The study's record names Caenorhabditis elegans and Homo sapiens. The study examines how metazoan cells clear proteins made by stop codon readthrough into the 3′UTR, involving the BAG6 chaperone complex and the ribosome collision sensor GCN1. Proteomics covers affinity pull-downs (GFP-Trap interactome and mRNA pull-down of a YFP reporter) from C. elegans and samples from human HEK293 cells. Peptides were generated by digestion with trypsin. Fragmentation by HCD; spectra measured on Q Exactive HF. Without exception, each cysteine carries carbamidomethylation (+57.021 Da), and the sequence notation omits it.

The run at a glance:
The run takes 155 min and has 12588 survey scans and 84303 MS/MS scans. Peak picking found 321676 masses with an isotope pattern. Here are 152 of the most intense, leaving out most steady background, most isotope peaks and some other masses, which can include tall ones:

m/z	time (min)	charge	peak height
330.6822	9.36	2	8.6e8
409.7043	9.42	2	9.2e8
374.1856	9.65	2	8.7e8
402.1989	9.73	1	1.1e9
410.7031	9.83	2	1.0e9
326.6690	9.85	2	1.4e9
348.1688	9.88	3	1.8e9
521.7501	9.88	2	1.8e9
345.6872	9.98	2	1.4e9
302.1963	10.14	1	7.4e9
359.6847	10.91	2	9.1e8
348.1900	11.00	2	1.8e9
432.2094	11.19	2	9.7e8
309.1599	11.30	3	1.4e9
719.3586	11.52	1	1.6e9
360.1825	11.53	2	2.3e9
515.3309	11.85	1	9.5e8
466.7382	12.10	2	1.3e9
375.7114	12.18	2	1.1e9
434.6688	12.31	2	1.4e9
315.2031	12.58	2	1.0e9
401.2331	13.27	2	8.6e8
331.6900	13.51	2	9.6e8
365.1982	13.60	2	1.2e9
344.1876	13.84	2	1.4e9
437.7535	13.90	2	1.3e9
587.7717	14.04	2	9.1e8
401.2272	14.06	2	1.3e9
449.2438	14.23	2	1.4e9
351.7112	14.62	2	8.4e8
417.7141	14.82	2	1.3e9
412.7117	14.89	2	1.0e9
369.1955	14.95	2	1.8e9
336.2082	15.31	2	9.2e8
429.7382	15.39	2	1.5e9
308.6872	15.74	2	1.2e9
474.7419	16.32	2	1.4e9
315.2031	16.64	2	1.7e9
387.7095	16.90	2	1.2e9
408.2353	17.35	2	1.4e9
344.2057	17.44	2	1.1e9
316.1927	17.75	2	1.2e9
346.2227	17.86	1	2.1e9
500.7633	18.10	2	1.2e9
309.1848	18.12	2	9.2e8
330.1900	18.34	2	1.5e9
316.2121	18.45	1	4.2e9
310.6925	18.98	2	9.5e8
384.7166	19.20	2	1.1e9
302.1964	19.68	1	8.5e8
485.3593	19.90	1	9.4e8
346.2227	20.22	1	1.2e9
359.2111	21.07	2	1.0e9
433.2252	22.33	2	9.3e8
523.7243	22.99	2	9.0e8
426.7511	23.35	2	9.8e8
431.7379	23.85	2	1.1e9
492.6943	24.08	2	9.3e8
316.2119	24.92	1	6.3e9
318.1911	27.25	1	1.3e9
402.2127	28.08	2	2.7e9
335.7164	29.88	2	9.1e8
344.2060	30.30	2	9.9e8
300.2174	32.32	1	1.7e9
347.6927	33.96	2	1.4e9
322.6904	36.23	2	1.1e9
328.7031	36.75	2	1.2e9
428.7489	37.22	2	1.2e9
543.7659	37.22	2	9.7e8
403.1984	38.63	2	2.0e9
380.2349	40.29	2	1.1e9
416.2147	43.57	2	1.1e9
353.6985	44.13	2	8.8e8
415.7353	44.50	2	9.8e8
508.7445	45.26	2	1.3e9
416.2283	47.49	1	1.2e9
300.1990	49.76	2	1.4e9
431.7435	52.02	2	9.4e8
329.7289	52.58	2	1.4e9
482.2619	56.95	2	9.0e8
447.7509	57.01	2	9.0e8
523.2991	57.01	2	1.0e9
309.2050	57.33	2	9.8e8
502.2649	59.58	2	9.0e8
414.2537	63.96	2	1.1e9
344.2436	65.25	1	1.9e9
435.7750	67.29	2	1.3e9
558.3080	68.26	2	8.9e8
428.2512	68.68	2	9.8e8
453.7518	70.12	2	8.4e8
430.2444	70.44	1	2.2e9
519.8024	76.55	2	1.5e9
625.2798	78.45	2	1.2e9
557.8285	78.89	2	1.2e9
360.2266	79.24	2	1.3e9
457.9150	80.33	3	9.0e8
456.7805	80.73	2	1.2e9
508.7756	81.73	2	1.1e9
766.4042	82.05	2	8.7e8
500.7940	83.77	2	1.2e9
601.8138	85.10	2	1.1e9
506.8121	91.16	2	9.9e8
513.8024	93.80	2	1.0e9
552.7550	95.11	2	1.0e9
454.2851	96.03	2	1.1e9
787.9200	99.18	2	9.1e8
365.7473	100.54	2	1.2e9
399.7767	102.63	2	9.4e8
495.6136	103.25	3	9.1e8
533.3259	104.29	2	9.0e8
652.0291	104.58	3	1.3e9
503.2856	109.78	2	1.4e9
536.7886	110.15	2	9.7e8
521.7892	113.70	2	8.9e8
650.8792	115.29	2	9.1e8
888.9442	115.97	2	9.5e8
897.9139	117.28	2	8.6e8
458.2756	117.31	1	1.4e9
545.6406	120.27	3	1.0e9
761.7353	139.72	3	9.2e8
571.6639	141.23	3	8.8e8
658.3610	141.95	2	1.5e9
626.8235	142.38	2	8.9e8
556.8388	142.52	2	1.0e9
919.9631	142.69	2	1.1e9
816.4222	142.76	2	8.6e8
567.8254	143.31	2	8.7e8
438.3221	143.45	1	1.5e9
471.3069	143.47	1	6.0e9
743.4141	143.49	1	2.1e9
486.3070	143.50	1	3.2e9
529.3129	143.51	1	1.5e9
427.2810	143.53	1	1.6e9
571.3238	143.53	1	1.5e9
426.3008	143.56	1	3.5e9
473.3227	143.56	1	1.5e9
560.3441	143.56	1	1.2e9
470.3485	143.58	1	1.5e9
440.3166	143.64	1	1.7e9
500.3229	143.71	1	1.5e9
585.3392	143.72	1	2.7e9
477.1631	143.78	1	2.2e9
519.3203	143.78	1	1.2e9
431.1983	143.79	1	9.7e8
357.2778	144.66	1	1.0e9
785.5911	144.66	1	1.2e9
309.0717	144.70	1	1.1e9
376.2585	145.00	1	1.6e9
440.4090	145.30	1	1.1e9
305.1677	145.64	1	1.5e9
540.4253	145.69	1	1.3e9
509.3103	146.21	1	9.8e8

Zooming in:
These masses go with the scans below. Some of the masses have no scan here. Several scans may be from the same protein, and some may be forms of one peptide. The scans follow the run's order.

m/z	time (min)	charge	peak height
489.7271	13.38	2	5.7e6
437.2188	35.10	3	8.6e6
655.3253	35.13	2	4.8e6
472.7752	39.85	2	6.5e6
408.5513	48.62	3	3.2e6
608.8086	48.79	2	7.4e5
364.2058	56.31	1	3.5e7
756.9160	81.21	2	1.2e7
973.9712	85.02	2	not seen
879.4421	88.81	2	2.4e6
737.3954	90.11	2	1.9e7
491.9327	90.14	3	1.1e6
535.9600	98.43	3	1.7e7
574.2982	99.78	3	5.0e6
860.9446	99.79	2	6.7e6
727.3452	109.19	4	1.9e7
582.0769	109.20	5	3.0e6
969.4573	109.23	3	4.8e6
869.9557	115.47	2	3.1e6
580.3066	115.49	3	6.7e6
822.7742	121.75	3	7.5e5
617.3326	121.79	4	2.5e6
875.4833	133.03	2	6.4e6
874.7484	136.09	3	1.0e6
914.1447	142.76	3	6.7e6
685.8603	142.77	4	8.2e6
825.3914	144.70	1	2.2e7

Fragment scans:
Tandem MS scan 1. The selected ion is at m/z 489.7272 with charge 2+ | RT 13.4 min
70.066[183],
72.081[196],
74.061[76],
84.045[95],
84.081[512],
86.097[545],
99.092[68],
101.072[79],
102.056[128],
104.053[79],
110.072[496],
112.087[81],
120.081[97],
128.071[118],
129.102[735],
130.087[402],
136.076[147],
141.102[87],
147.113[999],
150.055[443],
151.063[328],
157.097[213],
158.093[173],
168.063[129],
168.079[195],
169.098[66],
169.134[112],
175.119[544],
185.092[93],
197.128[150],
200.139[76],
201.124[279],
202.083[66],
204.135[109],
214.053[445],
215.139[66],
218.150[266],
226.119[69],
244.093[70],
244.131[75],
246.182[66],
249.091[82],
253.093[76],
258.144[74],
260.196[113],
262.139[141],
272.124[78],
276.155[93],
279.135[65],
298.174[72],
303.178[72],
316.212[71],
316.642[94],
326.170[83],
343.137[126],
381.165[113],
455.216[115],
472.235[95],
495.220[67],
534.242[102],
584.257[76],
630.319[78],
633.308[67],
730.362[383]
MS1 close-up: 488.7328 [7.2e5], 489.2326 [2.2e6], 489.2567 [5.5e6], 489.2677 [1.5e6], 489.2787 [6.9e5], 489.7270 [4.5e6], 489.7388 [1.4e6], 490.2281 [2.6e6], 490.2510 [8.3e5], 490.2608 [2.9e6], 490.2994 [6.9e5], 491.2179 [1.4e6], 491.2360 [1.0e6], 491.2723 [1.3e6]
Best hit: TM(+15.99)PVEEEK
ID confidence: 99%
Identified fragments: [(147.11, "y1+"), (276.16, "y2+"), (534.24, "y4+"), (633.31, "y5+"), (730.36, "y6+"), (249.09, "b2+"), (129.10, "y1-H2O+"), (130.09, "y1-NH3+"), (258.14, "y2-H2O+"), (185.09, "b2-CH4SO+"), (74.06, "a1+"), (326.17, "PVE internal"), (455.22, "PVEE internal"), (584.26, "PVEEE internal"), (70.07, "Imm-P"), (72.08, "Imm-V"), (84.05, "Imm-E-H2O"), (84.08, "Imm-K-NH3"), (102.06, "Imm-E"), (104.05, "Imm-M")]

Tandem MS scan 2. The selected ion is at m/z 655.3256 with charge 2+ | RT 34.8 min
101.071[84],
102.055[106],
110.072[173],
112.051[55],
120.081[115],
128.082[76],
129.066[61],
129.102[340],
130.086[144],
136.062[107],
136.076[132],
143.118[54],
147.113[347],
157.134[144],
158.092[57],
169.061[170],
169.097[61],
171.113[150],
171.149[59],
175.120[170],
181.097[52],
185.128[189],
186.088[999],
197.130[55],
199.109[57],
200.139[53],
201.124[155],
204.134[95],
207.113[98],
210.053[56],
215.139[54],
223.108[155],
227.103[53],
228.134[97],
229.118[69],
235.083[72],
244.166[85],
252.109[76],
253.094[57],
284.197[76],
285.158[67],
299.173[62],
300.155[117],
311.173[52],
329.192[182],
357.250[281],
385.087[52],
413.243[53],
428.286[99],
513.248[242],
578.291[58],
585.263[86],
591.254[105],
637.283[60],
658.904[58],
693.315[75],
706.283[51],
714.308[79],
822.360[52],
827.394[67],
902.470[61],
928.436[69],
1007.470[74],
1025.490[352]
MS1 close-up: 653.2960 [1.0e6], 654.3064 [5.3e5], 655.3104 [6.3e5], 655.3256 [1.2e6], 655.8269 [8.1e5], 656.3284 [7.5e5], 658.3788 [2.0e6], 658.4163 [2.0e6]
Best hit: GQVPTLEHDEGK
ID confidence: 99%
Identified fragments: [(147.11, "y1+"), (204.13, "y2+"), (585.26, "y5+"), (714.31, "y6+"), (827.39, "y7+"), (928.44, "y8+"), (1025.49, "y9+"), (513.25, "y9++"), (186.09, "b2+"), (285.16, "b3+"), (129.10, "y1-H2O+"), (130.09, "y1-NH3+"), (169.06, "b2-NH3+"), (158.09, "a2+"), (578.29, "PTLEH internal"), (101.07, "Imm-Q"), (102.06, "Imm-E"), (110.07, "Imm-H")]

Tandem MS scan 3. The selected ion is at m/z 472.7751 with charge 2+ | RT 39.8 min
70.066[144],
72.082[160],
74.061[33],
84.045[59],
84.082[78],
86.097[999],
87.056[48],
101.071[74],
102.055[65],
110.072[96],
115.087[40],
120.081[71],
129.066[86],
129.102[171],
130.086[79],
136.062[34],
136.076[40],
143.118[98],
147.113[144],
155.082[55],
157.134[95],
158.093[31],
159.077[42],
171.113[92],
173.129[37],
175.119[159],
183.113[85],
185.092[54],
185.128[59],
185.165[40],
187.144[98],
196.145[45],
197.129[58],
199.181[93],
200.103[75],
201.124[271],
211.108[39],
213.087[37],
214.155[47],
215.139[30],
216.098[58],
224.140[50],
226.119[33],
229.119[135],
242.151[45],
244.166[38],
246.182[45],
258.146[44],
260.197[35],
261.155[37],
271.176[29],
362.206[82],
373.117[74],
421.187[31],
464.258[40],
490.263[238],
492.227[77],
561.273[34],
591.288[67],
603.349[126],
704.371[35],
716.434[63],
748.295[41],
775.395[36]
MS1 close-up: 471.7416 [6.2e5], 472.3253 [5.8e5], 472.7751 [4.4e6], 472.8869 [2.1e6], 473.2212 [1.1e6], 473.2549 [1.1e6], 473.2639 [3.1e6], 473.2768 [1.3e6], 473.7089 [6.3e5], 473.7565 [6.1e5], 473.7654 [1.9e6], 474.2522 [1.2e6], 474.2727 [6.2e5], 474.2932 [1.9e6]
Best hit: EVIIGASQK
ID confidence: 99%
Identified fragments: [(147.11, "y1+"), (362.21, "y3+"), (490.26, "y5+"), (603.35, "y6+"), (716.43, "y7+"), (229.12, "b2+"), (129.10, "y1-H2O+"), (130.09, "y1-NH3+"), (258.15, "y2-NH3+"), (211.11, "b2-H2O+"), (102.06, "a1+"), (201.12, "a2+"), (464.26, "prec-NH3++"), (129.07, "GA internal"), (143.12, "IG-CO internal"), (159.08, "AS internal"), (171.11, "IG internal"), (216.10, "SQ internal"), (242.15, "IGA internal"), (72.08, "Imm-V"), (84.05, "Imm-E-H2O"), (84.08, "Imm-K-NH3"), (86.10, "Imm-L/I"), (101.07, "Imm-Q")]

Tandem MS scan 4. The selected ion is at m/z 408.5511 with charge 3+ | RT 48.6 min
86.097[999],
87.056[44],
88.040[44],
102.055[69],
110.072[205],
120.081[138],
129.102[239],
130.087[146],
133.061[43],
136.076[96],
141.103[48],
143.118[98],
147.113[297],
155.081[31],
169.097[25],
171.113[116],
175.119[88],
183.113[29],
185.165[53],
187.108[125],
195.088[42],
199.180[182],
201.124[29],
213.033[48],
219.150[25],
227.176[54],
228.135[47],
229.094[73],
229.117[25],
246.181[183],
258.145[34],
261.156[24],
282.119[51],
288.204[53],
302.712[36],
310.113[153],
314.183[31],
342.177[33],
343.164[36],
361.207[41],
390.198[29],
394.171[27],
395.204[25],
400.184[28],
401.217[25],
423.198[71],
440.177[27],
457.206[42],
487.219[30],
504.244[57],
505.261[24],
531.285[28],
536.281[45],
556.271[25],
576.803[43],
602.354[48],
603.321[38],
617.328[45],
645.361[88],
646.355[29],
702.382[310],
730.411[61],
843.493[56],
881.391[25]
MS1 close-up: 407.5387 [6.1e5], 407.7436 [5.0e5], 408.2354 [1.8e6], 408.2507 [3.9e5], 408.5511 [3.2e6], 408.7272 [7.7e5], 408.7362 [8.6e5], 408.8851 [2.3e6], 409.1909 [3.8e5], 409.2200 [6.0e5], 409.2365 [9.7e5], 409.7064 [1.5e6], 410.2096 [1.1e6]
Best hit: AN(+0.98)GHLLLNNEK
ID confidence: 95%
Identified fragments: [(147.11, "y1+"), (390.20, "y3+"), (504.24, "y4+"), (617.33, "y5+"), (730.41, "y6+"), (843.49, "y7+"), (576.80, "y10++"), (129.10, "y1-H2O+"), (130.09, "y1-NH3+"), (258.15, "y2-H2O+"), (487.22, "y4-NH3+"), (702.38, "b7-H2O+"), (195.09, "GH internal"), (199.18, "LL-CO internal"), (227.18, "LL internal"), (228.14, "LN internal"), (229.09, "NN internal"), (310.11, "N(+0.98)GH internal"), (342.18, "LNN internal"), (423.20, "N(+0.98)GHL internal"), (86.10, "Imm-L/I"), (87.06, "Imm-N"), (102.06, "Imm-E"), (110.07, "Imm-H")]

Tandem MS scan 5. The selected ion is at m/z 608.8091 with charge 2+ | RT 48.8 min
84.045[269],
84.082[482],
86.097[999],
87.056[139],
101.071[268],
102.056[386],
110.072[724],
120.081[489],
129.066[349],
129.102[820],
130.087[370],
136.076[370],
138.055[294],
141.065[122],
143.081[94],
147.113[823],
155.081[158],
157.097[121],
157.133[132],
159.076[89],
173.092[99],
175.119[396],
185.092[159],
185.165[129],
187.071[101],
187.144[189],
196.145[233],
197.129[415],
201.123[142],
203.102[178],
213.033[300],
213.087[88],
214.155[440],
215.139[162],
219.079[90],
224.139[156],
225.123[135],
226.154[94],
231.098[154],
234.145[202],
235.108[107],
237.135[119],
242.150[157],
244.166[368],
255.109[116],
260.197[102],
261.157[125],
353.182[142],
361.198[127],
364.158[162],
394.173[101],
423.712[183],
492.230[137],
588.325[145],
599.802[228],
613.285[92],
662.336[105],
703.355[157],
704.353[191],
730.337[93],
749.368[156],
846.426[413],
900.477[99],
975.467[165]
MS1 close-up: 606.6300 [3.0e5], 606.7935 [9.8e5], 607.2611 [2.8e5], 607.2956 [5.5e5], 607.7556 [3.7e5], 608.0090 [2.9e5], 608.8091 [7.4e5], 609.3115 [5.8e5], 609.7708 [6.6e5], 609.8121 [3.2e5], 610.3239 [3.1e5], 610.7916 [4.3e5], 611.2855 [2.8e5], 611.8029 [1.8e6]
Best hit: QIEPSGLEESK
ID confidence: 99%
Identified fragments: [(147.11, "y1+"), (234.15, "y2+"), (492.23, "y4+"), (662.34, "y6+"), (749.37, "y7+"), (846.43, "y8+"), (423.71, "y8++"), (975.47, "y9+"), (242.15, "b2+"), (129.10, "y1-H2O+"), (130.09, "y1-NH3+"), (224.14, "b2-H2O+"), (225.12, "b2-NH3+"), (353.18, "b3-H2O+"), (101.07, "a1+"), (214.16, "a2+"), (599.80, "prec-H2O++"), (613.29, "PSGLEE internal"), (84.05, "Imm-E-H2O"), (84.08, "Imm-K-NH3"), (86.10, "Imm-L/I"), (102.06, "Imm-E")]

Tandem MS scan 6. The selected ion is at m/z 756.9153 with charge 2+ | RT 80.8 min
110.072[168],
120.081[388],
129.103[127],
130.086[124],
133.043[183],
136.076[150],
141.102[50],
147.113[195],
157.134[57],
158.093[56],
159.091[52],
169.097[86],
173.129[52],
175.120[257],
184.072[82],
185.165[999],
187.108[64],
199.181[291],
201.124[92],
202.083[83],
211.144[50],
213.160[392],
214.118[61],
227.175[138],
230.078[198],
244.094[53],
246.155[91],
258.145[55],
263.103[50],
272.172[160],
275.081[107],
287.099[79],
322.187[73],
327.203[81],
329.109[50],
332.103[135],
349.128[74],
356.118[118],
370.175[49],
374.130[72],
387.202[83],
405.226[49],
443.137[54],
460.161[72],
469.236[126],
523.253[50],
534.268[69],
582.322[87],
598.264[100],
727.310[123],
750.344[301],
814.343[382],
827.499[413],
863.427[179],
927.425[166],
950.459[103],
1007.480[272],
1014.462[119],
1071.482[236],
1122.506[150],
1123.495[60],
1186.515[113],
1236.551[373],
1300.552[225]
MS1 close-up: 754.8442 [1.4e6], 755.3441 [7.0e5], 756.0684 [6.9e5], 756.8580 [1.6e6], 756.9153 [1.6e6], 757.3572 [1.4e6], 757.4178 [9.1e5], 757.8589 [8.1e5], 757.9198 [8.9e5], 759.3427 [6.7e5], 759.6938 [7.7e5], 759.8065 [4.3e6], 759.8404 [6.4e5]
Best hit: LICNGQPASNVLVK
ID confidence: 90%
Identified fragments: [(147.11, "y1+"), (827.50, "y8+"), (227.18, "b2+"), (387.20, "b3+"), (129.10, "y1-H2O+"), (130.09, "y1-NH3+"), (199.18, "a2+"), (133.04, "Imm-C(cam)")]
Probable co-eluting peptide: LVNDGSLSEEM(+15.99)FR, 2+, precursor 756.86. Ions: y1+ 175.12, b2+ 213.16, y2+ 322.19, b3+ 327.20, y4+ 598.26, y5+ 727.31, y6+ 814.34, y7+ 927.43, y8+ 1014.46, y9+ 1071.48, y11+ 1300.55

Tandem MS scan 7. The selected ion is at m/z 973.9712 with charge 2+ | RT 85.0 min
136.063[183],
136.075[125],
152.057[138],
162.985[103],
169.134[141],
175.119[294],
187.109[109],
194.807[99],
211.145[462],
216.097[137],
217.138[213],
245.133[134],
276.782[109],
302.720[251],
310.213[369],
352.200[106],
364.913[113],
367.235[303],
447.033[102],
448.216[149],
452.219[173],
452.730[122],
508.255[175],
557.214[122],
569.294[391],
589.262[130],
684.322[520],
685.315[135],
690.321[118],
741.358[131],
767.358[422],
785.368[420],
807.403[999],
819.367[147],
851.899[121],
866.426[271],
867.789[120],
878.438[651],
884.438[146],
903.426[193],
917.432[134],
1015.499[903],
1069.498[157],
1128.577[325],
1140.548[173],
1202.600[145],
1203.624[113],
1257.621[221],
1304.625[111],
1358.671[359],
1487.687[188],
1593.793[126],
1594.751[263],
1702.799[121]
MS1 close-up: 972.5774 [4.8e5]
Best hit: IMNTETEIHAPYVSGER
ID confidence: 99%
Identified fragments: [(175.12, "y1+"), (448.22, "y4+"), (807.40, "y7+"), (878.44, "y8+"), (1015.50, "y9+"), (508.26, "y9++"), (1128.58, "y10+"), (1257.62, "y11+"), (1358.67, "y12+"), (1487.69, "y13+"), (1702.80, "y15+"), (851.90, "y15++"), (917.43, "y16++"), (245.13, "b2+"), (589.26, "b5+"), (690.32, "b6+"), (819.37, "b7+"), (1069.50, "b9+"), (1140.55, "b10+"), (741.36, "b13-H2O++"), (785.37, "b14-NH3++"), (217.14, "a2+"), (187.11, "VS internal"), (216.10, "NT internal"), (136.08, "Imm-Y")]

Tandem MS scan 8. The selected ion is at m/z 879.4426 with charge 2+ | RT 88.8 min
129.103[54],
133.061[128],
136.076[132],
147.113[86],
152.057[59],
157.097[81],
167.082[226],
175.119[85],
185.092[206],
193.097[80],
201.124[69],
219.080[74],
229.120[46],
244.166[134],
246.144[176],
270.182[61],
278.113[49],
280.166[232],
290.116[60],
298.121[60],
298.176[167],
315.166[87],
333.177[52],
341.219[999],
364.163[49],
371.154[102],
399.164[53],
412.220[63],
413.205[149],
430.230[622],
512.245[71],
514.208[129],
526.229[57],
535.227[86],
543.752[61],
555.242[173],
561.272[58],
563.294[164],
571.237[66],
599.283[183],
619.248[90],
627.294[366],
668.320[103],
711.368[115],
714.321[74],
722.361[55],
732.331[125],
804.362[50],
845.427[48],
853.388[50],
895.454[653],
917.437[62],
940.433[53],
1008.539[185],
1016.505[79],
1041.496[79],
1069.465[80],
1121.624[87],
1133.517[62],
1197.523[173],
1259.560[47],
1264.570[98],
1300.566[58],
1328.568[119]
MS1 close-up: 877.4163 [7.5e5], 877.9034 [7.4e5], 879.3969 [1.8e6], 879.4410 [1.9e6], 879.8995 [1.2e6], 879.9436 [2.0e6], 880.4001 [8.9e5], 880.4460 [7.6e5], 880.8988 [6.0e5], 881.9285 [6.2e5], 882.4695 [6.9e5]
Best hit: GYGGGSGTIIPSPASDPPK
ID confidence: 90%
Identified fragments: [(147.11, "y1+"), (244.17, "y2+"), (341.22, "y3+"), (711.37, "y7+"), (895.45, "y9+"), (1008.54, "y10+"), (1121.62, "y11+"), (278.11, "b3+"), (129.10, "y1-H2O+"), (619.25, "b8-H2O+"), (732.33, "b9-H2O+"), (193.10, "a2+"), (280.17, "IPS-H2O internal"), (298.18, "IPS internal"), (371.15, "PASD internal"), (555.24, "PSPASD internal"), (136.08, "Imm-Y")]

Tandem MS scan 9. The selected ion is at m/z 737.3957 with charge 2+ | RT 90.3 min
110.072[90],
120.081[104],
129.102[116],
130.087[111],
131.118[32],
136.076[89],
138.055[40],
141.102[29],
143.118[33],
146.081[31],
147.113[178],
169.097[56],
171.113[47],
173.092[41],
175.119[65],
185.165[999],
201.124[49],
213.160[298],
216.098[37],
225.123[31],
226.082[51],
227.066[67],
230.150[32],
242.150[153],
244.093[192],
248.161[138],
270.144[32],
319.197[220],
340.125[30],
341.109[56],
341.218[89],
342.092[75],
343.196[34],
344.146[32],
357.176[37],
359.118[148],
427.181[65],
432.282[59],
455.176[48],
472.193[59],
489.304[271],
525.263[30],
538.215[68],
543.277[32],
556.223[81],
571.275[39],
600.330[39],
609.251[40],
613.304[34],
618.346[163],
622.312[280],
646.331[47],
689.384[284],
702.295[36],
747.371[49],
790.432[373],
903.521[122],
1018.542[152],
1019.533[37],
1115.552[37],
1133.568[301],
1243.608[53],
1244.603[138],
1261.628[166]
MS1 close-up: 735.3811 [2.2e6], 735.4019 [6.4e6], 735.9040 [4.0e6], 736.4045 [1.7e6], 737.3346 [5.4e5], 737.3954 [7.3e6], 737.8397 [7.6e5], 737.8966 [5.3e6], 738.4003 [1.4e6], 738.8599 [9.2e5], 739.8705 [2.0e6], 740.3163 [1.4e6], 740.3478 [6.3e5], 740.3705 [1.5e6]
Best hit: VIQDDLTAEGLATK
ID confidence: 99%
Identified fragments: [(147.11, "y1+"), (248.16, "y2+"), (319.20, "y3+"), (432.28, "y4+"), (489.30, "y5+"), (618.35, "y6+"), (689.38, "y7+"), (790.43, "y8+"), (903.52, "y9+"), (1018.54, "y10+"), (1133.57, "y11+"), (1261.63, "y12+"), (213.16, "b2+"), (341.22, "b3+"), (571.28, "b5+"), (129.10, "y1-H2O+"), (130.09, "y1-NH3+"), (230.15, "y2-H2O+"), (600.33, "y6-H2O+"), (1115.55, "y11-H2O+"), (1243.61, "y12-H2O+"), (1244.60, "y12-NH3+"), (622.31, "y12-H2O++"), (185.17, "a2+"), (543.28, "a5+"), (143.12, "GL-CO internal"), (171.11, "GL internal"), (173.09, "TA internal"), (216.10, "QD-CO internal"), (242.15, "IQ internal"), (244.09, "QD internal"), (343.20, "GLAT internal"), (344.15, "DDL internal"), (357.18, "IQD internal"), (359.12, "QDD internal")]

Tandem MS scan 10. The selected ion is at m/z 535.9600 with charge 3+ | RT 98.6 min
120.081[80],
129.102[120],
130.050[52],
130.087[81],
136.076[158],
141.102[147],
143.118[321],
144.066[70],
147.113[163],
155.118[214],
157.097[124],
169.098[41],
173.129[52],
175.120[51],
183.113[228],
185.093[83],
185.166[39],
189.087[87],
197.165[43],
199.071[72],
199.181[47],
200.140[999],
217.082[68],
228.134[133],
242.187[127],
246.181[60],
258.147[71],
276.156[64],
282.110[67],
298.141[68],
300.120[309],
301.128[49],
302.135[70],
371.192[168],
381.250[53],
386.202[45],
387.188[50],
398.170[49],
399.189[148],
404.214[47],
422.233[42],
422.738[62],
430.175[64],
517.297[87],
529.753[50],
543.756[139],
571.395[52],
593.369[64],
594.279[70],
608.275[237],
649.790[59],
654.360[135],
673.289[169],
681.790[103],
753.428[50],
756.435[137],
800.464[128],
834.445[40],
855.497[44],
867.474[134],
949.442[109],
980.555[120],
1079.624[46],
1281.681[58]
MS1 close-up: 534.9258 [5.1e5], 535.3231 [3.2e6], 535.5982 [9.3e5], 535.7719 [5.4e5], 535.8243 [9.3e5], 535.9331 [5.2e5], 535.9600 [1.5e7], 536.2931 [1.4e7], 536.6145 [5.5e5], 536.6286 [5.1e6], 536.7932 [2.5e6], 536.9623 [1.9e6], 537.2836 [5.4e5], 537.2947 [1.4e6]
Best hit: NIPSDVINVHLQEK
ID confidence: 99%
Identified fragments: [(147.11, "y1+"), (276.16, "y2+"), (404.21, "y3+"), (517.30, "y4+"), (654.36, "y5+"), (753.43, "y6+"), (867.47, "y7+"), (980.56, "y8+"), (1079.62, "y9+"), (1281.68, "y11+"), (228.13, "b2+"), (129.10, "y1-H2O+"), (130.09, "y1-NH3+"), (258.15, "y2-H2O+"), (386.20, "y3-H2O+"), (387.19, "y3-NH3+"), (200.14, "a2+"), (282.11, "PSD-H2O internal"), (300.12, "PSD internal"), (302.14, "SDV internal"), (371.19, "LQE internal"), (399.19, "PSDV internal")]

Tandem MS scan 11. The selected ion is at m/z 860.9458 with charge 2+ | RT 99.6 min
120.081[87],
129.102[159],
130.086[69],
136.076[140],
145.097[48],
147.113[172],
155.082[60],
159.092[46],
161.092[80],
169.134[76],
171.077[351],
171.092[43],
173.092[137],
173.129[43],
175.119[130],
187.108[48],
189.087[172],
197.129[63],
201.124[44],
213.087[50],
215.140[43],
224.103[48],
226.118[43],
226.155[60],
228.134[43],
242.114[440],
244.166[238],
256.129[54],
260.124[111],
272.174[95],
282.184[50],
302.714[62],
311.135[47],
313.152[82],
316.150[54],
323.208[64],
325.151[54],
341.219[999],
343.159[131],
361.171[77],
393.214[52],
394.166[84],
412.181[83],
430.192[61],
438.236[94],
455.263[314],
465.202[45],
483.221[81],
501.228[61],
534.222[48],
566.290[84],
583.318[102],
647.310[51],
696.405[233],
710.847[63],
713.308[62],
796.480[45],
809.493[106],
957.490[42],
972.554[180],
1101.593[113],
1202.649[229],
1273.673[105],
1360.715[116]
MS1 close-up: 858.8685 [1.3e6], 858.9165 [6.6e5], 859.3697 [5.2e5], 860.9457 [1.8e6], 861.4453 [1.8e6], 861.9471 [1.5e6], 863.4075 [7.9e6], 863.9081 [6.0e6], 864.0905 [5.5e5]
Best hit: STATSATEYILQNPPK
ID confidence: 99%
Identified fragments: [(147.11, "y1+"), (244.17, "y2+"), (341.22, "y3+"), (455.26, "y4+"), (583.32, "y5+"), (696.41, "y6+"), (809.49, "y7+"), (972.55, "y8+"), (1101.59, "y9+"), (1202.65, "y10+"), (1273.67, "y11+"), (1360.72, "y12+"), (189.09, "b2+"), (260.12, "b3+"), (361.17, "b4+"), (129.10, "y1-H2O+"), (130.09, "y1-NH3+"), (226.16, "y2-H2O+"), (323.21, "y3-H2O+"), (438.24, "y4-NH3+"), (566.29, "y5-NH3+"), (171.08, "b2-H2O+"), (242.11, "b3-H2O+"), (343.16, "b4-H2O+"), (430.19, "b5-H2O+"), (501.23, "b6-H2O+"), (161.09, "a2+"), (145.10, "TA-CO internal"), (155.08, "TA-H2O internal"), (173.09, "TA internal"), (465.20, "ATEY internal"), (136.08, "Imm-Y")]

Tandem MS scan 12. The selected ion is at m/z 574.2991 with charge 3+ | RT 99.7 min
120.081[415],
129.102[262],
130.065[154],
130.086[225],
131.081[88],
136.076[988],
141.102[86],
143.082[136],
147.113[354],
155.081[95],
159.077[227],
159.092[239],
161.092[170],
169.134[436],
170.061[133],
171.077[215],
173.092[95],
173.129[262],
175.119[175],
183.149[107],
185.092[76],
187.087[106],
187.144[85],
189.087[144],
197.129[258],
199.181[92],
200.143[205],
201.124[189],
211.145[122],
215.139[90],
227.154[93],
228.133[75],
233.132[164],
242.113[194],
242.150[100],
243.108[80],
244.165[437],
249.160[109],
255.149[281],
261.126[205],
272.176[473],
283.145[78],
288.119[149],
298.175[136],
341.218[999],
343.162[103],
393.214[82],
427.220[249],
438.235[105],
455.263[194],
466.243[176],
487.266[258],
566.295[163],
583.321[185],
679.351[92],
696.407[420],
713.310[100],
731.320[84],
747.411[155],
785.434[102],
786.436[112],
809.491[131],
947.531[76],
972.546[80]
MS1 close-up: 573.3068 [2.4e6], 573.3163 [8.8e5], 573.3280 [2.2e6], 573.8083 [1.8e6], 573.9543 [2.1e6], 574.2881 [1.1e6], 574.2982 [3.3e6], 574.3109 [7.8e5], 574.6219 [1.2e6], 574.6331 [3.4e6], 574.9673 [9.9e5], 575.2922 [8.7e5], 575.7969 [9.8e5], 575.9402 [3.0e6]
The same neutral mass as scan 11, at another charge and at about the same time. Shared peaks include scan 11's y1+, y2+, y3+, y4+, y5+, y6+, y7+ and y8+.
Best hit: STATSATEYILQNPPK
ID confidence: 99%
Identified fragments: [(147.11, "y1+"), (244.17, "y2+"), (341.22, "y3+"), (455.26, "y4+"), (228.13, "y4++"), (583.32, "y5+"), (696.41, "y6+"), (809.49, "y7+"), (972.55, "y8+"), (189.09, "b2+"), (129.10, "y1-H2O+"), (130.09, "y1-NH3+"), (438.24, "y4-NH3+"), (566.30, "y5-NH3+"), (171.08, "b2-H2O+"), (242.11, "b3-H2O+"), (343.16, "b4-H2O+"), (731.32, "b8-H2O+"), (161.09, "a2+"), (131.08, "SA-CO internal"), (155.08, "TA-H2O internal"), (159.08, "SA internal"), (173.09, "TA internal"), (242.15, "LQ internal"), (243.11, "QN internal"), (136.08, "Imm-Y")]

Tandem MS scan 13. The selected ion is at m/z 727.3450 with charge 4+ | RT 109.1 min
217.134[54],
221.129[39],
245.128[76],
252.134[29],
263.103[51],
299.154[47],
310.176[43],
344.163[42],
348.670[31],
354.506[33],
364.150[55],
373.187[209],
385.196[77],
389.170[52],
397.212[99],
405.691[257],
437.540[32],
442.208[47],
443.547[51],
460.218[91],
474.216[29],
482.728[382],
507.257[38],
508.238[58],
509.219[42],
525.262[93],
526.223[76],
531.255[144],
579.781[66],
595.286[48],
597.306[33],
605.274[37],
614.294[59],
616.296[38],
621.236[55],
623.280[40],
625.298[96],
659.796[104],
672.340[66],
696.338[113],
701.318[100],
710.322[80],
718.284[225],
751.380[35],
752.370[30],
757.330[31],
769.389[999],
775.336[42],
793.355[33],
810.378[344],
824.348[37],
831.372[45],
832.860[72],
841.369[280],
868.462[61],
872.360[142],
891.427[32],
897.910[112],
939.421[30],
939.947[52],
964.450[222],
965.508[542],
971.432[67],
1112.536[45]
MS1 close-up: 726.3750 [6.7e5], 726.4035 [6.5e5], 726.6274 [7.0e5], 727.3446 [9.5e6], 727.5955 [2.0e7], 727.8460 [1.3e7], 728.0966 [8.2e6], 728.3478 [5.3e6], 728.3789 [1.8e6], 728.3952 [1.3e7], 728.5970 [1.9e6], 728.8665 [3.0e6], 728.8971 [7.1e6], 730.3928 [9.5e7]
Best hit: GHGHHVANPGPPCTFDLM(+15.99)PVPFQSYK
ID confidence: 99%
Identified fragments: [(310.18, "y2+"), (397.21, "y3+"), (525.26, "y4+"), (672.34, "y5+"), (769.39, "y6+"), (385.20, "y6++"), (868.46, "y7+"), (965.51, "y8+"), (1112.54, "y9+"), (389.17, "b4+"), (526.22, "b5+"), (625.30, "b6+"), (696.34, "b7+"), (348.67, "b7++"), (810.38, "b8+"), (405.69, "b8++"), (964.45, "b10+"), (482.73, "b10++"), (531.26, "b11++"), (354.51, "b11+++"), (579.78, "b12++"), (659.80, "b13++"), (710.32, "b14++"), (841.37, "b16++"), (897.91, "b17++"), (971.43, "b18++"), (507.26, "y4-H2O+"), (508.24, "y4-NH3+"), (751.38, "y6-H2O+"), (752.37, "y6-NH3+"), (793.36, "b8-NH3+"), (474.22, "b10-NH3++"), (701.32, "b14-H2O++"), (775.34, "b15-NH3++"), (832.86, "b16-NH3++"), (217.13, "PF-CO internal"), (245.13, "PF internal"), (252.13, "PGP internal"), (263.10, "FD internal"), (344.16, "M(+15.99)PV internal"), (364.15, "TFD internal"), (373.19, "PFQ internal"), (460.22, "PFQS internal"), (509.22, "PGPPC internal"), (621.24, "PCTFD internal"), (623.28, "PFQSY internal"), (718.28, "PPCTFD internal")]

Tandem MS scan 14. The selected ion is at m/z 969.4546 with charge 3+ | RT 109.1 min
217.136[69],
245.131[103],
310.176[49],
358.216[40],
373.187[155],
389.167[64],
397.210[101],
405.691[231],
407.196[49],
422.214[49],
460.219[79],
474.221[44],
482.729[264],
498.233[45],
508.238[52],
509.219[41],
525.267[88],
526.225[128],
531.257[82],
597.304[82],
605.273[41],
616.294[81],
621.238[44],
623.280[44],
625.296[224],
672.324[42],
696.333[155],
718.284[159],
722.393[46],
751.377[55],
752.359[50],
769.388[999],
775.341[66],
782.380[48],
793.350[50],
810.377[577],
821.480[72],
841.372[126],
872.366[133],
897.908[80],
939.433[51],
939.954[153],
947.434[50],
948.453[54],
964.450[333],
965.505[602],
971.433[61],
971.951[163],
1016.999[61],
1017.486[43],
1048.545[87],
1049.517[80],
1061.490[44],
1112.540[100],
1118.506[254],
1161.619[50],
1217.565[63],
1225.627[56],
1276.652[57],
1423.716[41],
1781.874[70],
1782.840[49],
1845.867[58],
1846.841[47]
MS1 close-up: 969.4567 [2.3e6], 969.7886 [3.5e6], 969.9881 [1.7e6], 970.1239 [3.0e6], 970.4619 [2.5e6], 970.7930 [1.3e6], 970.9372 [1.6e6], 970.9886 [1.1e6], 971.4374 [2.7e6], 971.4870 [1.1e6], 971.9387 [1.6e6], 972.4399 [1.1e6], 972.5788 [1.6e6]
The same neutral mass as scan 13, in a different charge state and at about the same time. Shared peaks include that scan's b17++, b18++, y2+, y3+, y4+, y6+, y8+ and y9+.
Best hit: GHGHHVANPGPPCTFDLM(+15.99)PVPFQSYK
ID confidence: 99%
Identified fragments: [(310.18, "y2+"), (397.21, "y3+"), (525.27, "y4+"), (672.32, "y5+"), (769.39, "y6+"), (965.51, "y8+"), (1112.54, "y9+"), (1225.63, "y10+"), (1845.87, "y15+"), (971.95, "y16++"), (389.17, "b4+"), (526.23, "b5+"), (625.30, "b6+"), (696.33, "b7+"), (810.38, "b8+"), (405.69, "b8++"), (964.45, "b10+"), (482.73, "b10++"), (1061.49, "b11+"), (531.26, "b11++"), (841.37, "b16++"), (897.91, "b17++"), (971.43, "b18++"), (508.24, "y4-NH3+"), (751.38, "y6-H2O+"), (752.36, "y6-NH3+"), (1048.55, "y9-CH4SO+"), (1276.65, "y11-CH4SO+"), (939.95, "y16-CH4SO++"), (793.35, "b8-NH3+"), (947.43, "b10-NH3+"), (474.22, "b10-NH3++"), (775.34, "b15-NH3++"), (498.23, "a5+"), (597.30, "a6+"), (782.38, "a8+"), (217.14, "PF-CO internal"), (245.13, "PF internal"), (373.19, "PFQ internal"), (422.21, "HVAN internal"), (460.22, "PFQS internal"), (509.22, "PGPPC internal"), (621.24, "PCTFD internal"), (623.28, "PFQSY internal"), (718.28, "PPCTFD internal")]

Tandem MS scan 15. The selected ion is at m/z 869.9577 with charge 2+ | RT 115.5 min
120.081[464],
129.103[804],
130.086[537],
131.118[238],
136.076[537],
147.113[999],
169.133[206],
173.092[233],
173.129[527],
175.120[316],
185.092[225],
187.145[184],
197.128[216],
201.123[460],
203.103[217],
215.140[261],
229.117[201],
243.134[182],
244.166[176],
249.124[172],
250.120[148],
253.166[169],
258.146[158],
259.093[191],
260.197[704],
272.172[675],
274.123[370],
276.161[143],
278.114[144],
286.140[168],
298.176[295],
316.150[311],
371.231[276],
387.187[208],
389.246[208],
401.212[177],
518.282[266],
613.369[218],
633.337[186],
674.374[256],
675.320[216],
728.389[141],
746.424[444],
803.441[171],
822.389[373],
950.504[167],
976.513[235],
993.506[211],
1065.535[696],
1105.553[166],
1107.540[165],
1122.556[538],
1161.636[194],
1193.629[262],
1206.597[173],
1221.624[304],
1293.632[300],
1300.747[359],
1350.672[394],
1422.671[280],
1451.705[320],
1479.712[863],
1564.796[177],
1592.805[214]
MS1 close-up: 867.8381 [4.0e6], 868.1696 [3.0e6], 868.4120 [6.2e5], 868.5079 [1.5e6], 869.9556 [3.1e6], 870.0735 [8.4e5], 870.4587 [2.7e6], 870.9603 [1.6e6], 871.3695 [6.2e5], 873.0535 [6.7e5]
Best hit: IREYAIGFDGVEELK
ID confidence: 99%
Identified fragments: [(147.11, "y1+"), (260.20, "y2+"), (389.25, "y3+"), (518.28, "y4+"), (674.37, "y6+"), (633.34, "b5+"), (746.42, "b6+"), (803.44, "b7+"), (950.50, "b8+"), (1065.54, "b9+"), (1122.56, "b10+"), (1221.62, "b11+"), (1350.67, "b12+"), (1479.71, "b13+"), (1592.81, "b14+"), (129.10, "y1-H2O+"), (130.09, "y1-NH3+"), (371.23, "y3-H2O+"), (1451.71, "y13-H2O+"), (253.17, "b2-NH3+"), (1193.63, "a11+"), (1564.80, "a14+"), (201.12, "VE-CO internal"), (215.14, "EL-CO internal"), (229.12, "VE internal"), (243.13, "EL internal"), (259.09, "EE internal"), (286.14, "GVE internal"), (120.08, "Imm-F"), (136.08, "Imm-Y")]

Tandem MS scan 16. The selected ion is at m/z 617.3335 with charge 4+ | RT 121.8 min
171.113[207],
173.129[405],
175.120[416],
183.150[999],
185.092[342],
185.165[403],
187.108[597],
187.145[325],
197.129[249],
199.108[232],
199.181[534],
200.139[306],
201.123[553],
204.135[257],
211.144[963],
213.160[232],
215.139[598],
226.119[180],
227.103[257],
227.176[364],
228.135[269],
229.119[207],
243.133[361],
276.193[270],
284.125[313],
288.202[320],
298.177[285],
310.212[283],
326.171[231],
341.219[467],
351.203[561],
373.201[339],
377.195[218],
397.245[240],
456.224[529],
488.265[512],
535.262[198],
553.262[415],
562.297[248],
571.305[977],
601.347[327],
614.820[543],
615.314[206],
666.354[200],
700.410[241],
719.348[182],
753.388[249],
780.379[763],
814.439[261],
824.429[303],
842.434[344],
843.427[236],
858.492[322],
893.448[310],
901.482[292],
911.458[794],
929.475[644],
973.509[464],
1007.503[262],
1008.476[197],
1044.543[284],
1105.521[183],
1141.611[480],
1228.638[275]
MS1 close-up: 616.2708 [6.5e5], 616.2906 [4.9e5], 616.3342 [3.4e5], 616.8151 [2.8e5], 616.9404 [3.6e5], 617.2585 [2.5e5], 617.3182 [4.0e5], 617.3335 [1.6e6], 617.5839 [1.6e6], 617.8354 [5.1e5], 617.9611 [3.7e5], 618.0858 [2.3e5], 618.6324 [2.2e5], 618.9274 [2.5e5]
Best hit: ESTRPISASPLVSPADGTVLHFGK
ID confidence: 99%
Identified fragments: [(204.14, "y2+"), (351.20, "y3+"), (488.27, "y4+"), (601.35, "y5+"), (201.12, "y5+++"), (700.41, "y6+"), (858.49, "y8+"), (973.51, "y9+"), (1044.54, "y10+"), (1141.61, "y11+"), (571.31, "y11++"), (1228.64, "y12+"), (614.82, "y12++"), (842.43, "b8+"), (929.48, "b9+"), (187.11, "y2-NH3+"), (562.30, "y11-H2O++"), (456.22, "b4-H2O+"), (553.26, "b5-H2O+"), (666.35, "b6-H2O+"), (753.39, "b7-H2O+"), (377.20, "b7-H2O++"), (824.43, "b8-H2O+"), (911.46, "b9-H2O+"), (814.44, "a8+"), (901.48, "a9+"), (183.15, "PI-CO internal"), (185.09, "SP internal"), (185.17, "LV-CO internal"), (211.14, "PI internal"), (213.16, "LV internal"), (284.13, "PAD internal"), (298.18, "PIS internal"), (310.21, "PLV internal"), (397.25, "SPLV internal")]

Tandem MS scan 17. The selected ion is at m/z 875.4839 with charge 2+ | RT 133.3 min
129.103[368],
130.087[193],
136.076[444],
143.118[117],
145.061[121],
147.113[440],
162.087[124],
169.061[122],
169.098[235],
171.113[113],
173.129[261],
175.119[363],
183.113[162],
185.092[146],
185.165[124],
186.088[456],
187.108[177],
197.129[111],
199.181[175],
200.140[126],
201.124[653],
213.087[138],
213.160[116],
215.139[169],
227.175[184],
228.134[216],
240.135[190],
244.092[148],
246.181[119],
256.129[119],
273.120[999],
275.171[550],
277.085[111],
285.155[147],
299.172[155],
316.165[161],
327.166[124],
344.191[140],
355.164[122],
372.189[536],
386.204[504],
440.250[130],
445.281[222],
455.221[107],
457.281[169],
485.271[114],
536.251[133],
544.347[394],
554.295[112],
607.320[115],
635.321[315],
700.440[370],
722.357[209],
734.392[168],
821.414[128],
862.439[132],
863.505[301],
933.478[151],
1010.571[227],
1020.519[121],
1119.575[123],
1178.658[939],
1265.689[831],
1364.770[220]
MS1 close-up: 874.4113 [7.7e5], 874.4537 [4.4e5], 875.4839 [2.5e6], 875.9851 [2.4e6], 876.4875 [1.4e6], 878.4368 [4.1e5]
Best hit: ISGQVSPAFYGVVQAVK
ID confidence: 99%
Identified fragments: [(147.11, "y1+"), (246.18, "y2+"), (445.28, "y4+"), (544.35, "y5+"), (700.44, "y7+"), (863.51, "y8+"), (1010.57, "y9+"), (1178.66, "y11+"), (1265.69, "y12+"), (1364.77, "y13+"), (201.12, "b2+"), (386.20, "b4+"), (485.27, "b5+"), (129.10, "y1-H2O+"), (130.09, "y1-NH3+"), (183.11, "b2-H2O+"), (240.14, "b3-H2O+"), (554.30, "b6-H2O+"), (173.13, "a2+"), (457.28, "a5+"), (143.12, "AV-CO internal"), (145.06, "SG internal"), (169.10, "PA internal"), (171.11, "AV internal"), (185.09, "SP internal"), (186.09, "GQ internal"), (187.11, "VS internal"), (200.14, "QV-CO internal"), (228.13, "QV internal"), (256.13, "SPA internal"), (273.12, "SGQ internal"), (285.16, "GQV internal"), (299.17, "VQA internal"), (316.17, "PAF internal"), (372.19, "SGQV internal"), (536.25, "PAFYG internal"), (635.32, "PAFYGV internal"), (136.08, "Imm-Y")]

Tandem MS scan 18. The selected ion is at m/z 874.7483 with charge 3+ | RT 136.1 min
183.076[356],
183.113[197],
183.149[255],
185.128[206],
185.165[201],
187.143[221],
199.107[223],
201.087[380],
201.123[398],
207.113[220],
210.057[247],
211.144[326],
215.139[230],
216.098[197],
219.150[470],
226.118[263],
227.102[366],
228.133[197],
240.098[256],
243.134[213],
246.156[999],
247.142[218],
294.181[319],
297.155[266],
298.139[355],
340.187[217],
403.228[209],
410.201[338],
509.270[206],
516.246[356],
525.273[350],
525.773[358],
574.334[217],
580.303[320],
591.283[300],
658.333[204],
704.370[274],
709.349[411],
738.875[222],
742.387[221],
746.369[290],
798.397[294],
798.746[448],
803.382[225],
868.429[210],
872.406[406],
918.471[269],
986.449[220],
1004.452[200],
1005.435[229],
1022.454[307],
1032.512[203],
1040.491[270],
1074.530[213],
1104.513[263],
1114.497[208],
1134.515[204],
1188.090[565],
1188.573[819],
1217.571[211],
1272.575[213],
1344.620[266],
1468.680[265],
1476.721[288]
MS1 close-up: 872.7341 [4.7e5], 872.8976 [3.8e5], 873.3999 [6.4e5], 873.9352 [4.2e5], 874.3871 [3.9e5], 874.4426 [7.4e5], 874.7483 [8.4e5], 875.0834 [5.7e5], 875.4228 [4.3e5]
Best hit: VFANEM(+15.99)NSLIAATEQNYEATNFK at M+1
ID confidence: 90%
Identified fragments: [(294.18, "y2+"), (509.27, "y4+"), (580.30, "y5+"), (709.35, "y6+"), (872.41, "y7+"), (986.45, "y8+"), (1114.50, "y9+"), (1344.62, "y11+"), (247.14, "b2+"), (1022.45, "b9+"), (1468.68, "y13-H2O+"), (1004.45, "b9-H2O+"), (1005.44, "b9-NH3+"), (1188.57, "b11-H2O+"), (219.15, "a2+")]

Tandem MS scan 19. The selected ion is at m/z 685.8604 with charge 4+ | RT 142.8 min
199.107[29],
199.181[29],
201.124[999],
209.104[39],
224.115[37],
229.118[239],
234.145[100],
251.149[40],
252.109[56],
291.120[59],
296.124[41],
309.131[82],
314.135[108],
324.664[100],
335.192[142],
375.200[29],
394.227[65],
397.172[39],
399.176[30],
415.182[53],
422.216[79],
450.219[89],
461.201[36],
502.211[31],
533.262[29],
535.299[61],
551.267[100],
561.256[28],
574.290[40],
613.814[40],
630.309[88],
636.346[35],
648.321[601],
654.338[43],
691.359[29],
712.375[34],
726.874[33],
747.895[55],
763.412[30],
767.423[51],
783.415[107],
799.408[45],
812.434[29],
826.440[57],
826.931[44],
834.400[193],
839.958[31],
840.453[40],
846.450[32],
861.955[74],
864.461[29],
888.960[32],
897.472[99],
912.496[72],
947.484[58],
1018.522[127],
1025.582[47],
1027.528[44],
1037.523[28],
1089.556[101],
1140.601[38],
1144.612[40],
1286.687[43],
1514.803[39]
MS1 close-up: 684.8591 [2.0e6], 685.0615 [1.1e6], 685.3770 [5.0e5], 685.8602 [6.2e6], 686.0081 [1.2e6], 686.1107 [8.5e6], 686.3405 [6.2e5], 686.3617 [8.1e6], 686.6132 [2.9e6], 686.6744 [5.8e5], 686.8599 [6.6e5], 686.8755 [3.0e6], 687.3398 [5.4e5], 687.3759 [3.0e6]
Best hit: DLIGNHLTYLLFNHAAIWPTDTSK
ID confidence: 99%
Identified fragments: [(234.15, "y2+"), (335.19, "y3+"), (450.22, "y4+"), (551.27, "y5+"), (648.32, "y6+"), (324.66, "y6++"), (834.40, "y7+"), (947.48, "y8+"), (1018.52, "y9+"), (1089.56, "y10+"), (613.81, "y11++"), (229.12, "b2+"), (763.41, "b7+"), (864.46, "b8+"), (1027.53, "b9+"), (1140.60, "b10+"), (1514.80, "b13+"), (826.44, "b14++"), (861.96, "b15++"), (897.47, "b16++"), (636.35, "b17+++"), (533.26, "y5-H2O+"), (630.31, "y6-H2O+"), (846.45, "b8-H2O+"), (888.96, "b16-NH3++"), (201.12, "a2+"), (199.11, "PT internal"), (209.10, "HA internal"), (224.12, "NH-CO internal"), (251.15, "HL internal"), (252.11, "NH internal"), (296.12, "PTD-H2O internal"), (309.13, "GNH internal"), (314.14, "PTD internal"), (375.20, "LFN internal"), (399.18, "FNH internal"), (415.18, "PTDT internal"), (422.22, "IGNH internal")]

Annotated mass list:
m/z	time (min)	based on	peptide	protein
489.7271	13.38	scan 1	TM(+15.99)PVEEEK	lars-1
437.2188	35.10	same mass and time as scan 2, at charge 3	GQVPTLEHDEGK	C02D5.4
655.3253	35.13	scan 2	GQVPTLEHDEGK	C02D5.4
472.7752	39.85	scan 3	EVIIGASQK	psd-1
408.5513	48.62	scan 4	AN(+0.98)GHLLLNNEK	lars-1
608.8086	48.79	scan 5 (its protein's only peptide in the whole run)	QIEPSGLEESK	mcm-3ap (rests on one peptide)
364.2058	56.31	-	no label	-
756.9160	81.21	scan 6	LICNGQPASNVLVK	ttr-26
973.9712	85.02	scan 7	IMNTETEIHAPYVSGER	psd-1
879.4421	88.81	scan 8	GYGGGSGTIIPSPASDPPK	rab-11.1
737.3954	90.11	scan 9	VIQDDLTAEGLATK	lars-1
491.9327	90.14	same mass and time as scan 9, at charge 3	VIQDDLTAEGLATK	lars-1
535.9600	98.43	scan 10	NIPSDVINVHLQEK	C02D5.4
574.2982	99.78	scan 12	STATSATEYILQNPPK	mrpl-34
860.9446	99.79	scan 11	STATSATEYILQNPPK	mrpl-34
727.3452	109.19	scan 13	GHGHHVANPGPPCTFDLM(+15.99)PVPFQSYK	Deltamethrin resistance protein prag01 domain-containing protein (O01917)
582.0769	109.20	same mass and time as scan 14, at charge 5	GHGHHVANPGPPCTFDLM(+15.99)PVPFQSYK	Deltamethrin resistance protein prag01 domain-containing protein (O01917)
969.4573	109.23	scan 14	GHGHHVANPGPPCTFDLM(+15.99)PVPFQSYK	Deltamethrin resistance protein prag01 domain-containing protein (O01917)
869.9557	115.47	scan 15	IREYAIGFDGVEELK	dnj-23
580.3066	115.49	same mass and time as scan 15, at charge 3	IREYAIGFDGVEELK	dnj-23
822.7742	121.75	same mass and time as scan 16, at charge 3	ESTRPISASPLVSPADGTVLHFGK	psd-1
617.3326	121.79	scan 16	ESTRPISASPLVSPADGTVLHFGK	psd-1
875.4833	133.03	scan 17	ISGQVSPAFYGVVQAVK	C02D5.4
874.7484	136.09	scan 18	VFANEM(+15.99)NSLIAATEQNYEATNFK at M+1	lars-1
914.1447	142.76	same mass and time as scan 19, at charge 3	DLIGNHLTYLLFNHAAIWPTDTSK	lars-1
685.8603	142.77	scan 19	DLIGNHLTYLLFNHAAIWPTDTSK	lars-1
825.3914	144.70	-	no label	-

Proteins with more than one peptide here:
- Scans 1, 4, 9, 18 and 19: 5 peptides of Leucine--tRNA ligase (lars-1, Q09996). These scans cover residues 494-507, 649-656, 678-701, 708-718 and 799-821 of its 1186 residues.
- Scans 2, 10 and 17: 3 peptides of Glutathione S-transferase omega (C02D5.4, D7SFI3). These scans cover residues 49-62, 73-84 and 124-140 of its 254 residues.
- Scans 3, 7 and 16: 3 peptides of Phosphatidylserine decarboxylase proenzyme, mitochondrial (psd-1, Q10949). These scans cover residues 46-54, 166-189 and 320-336 of its 377 residues.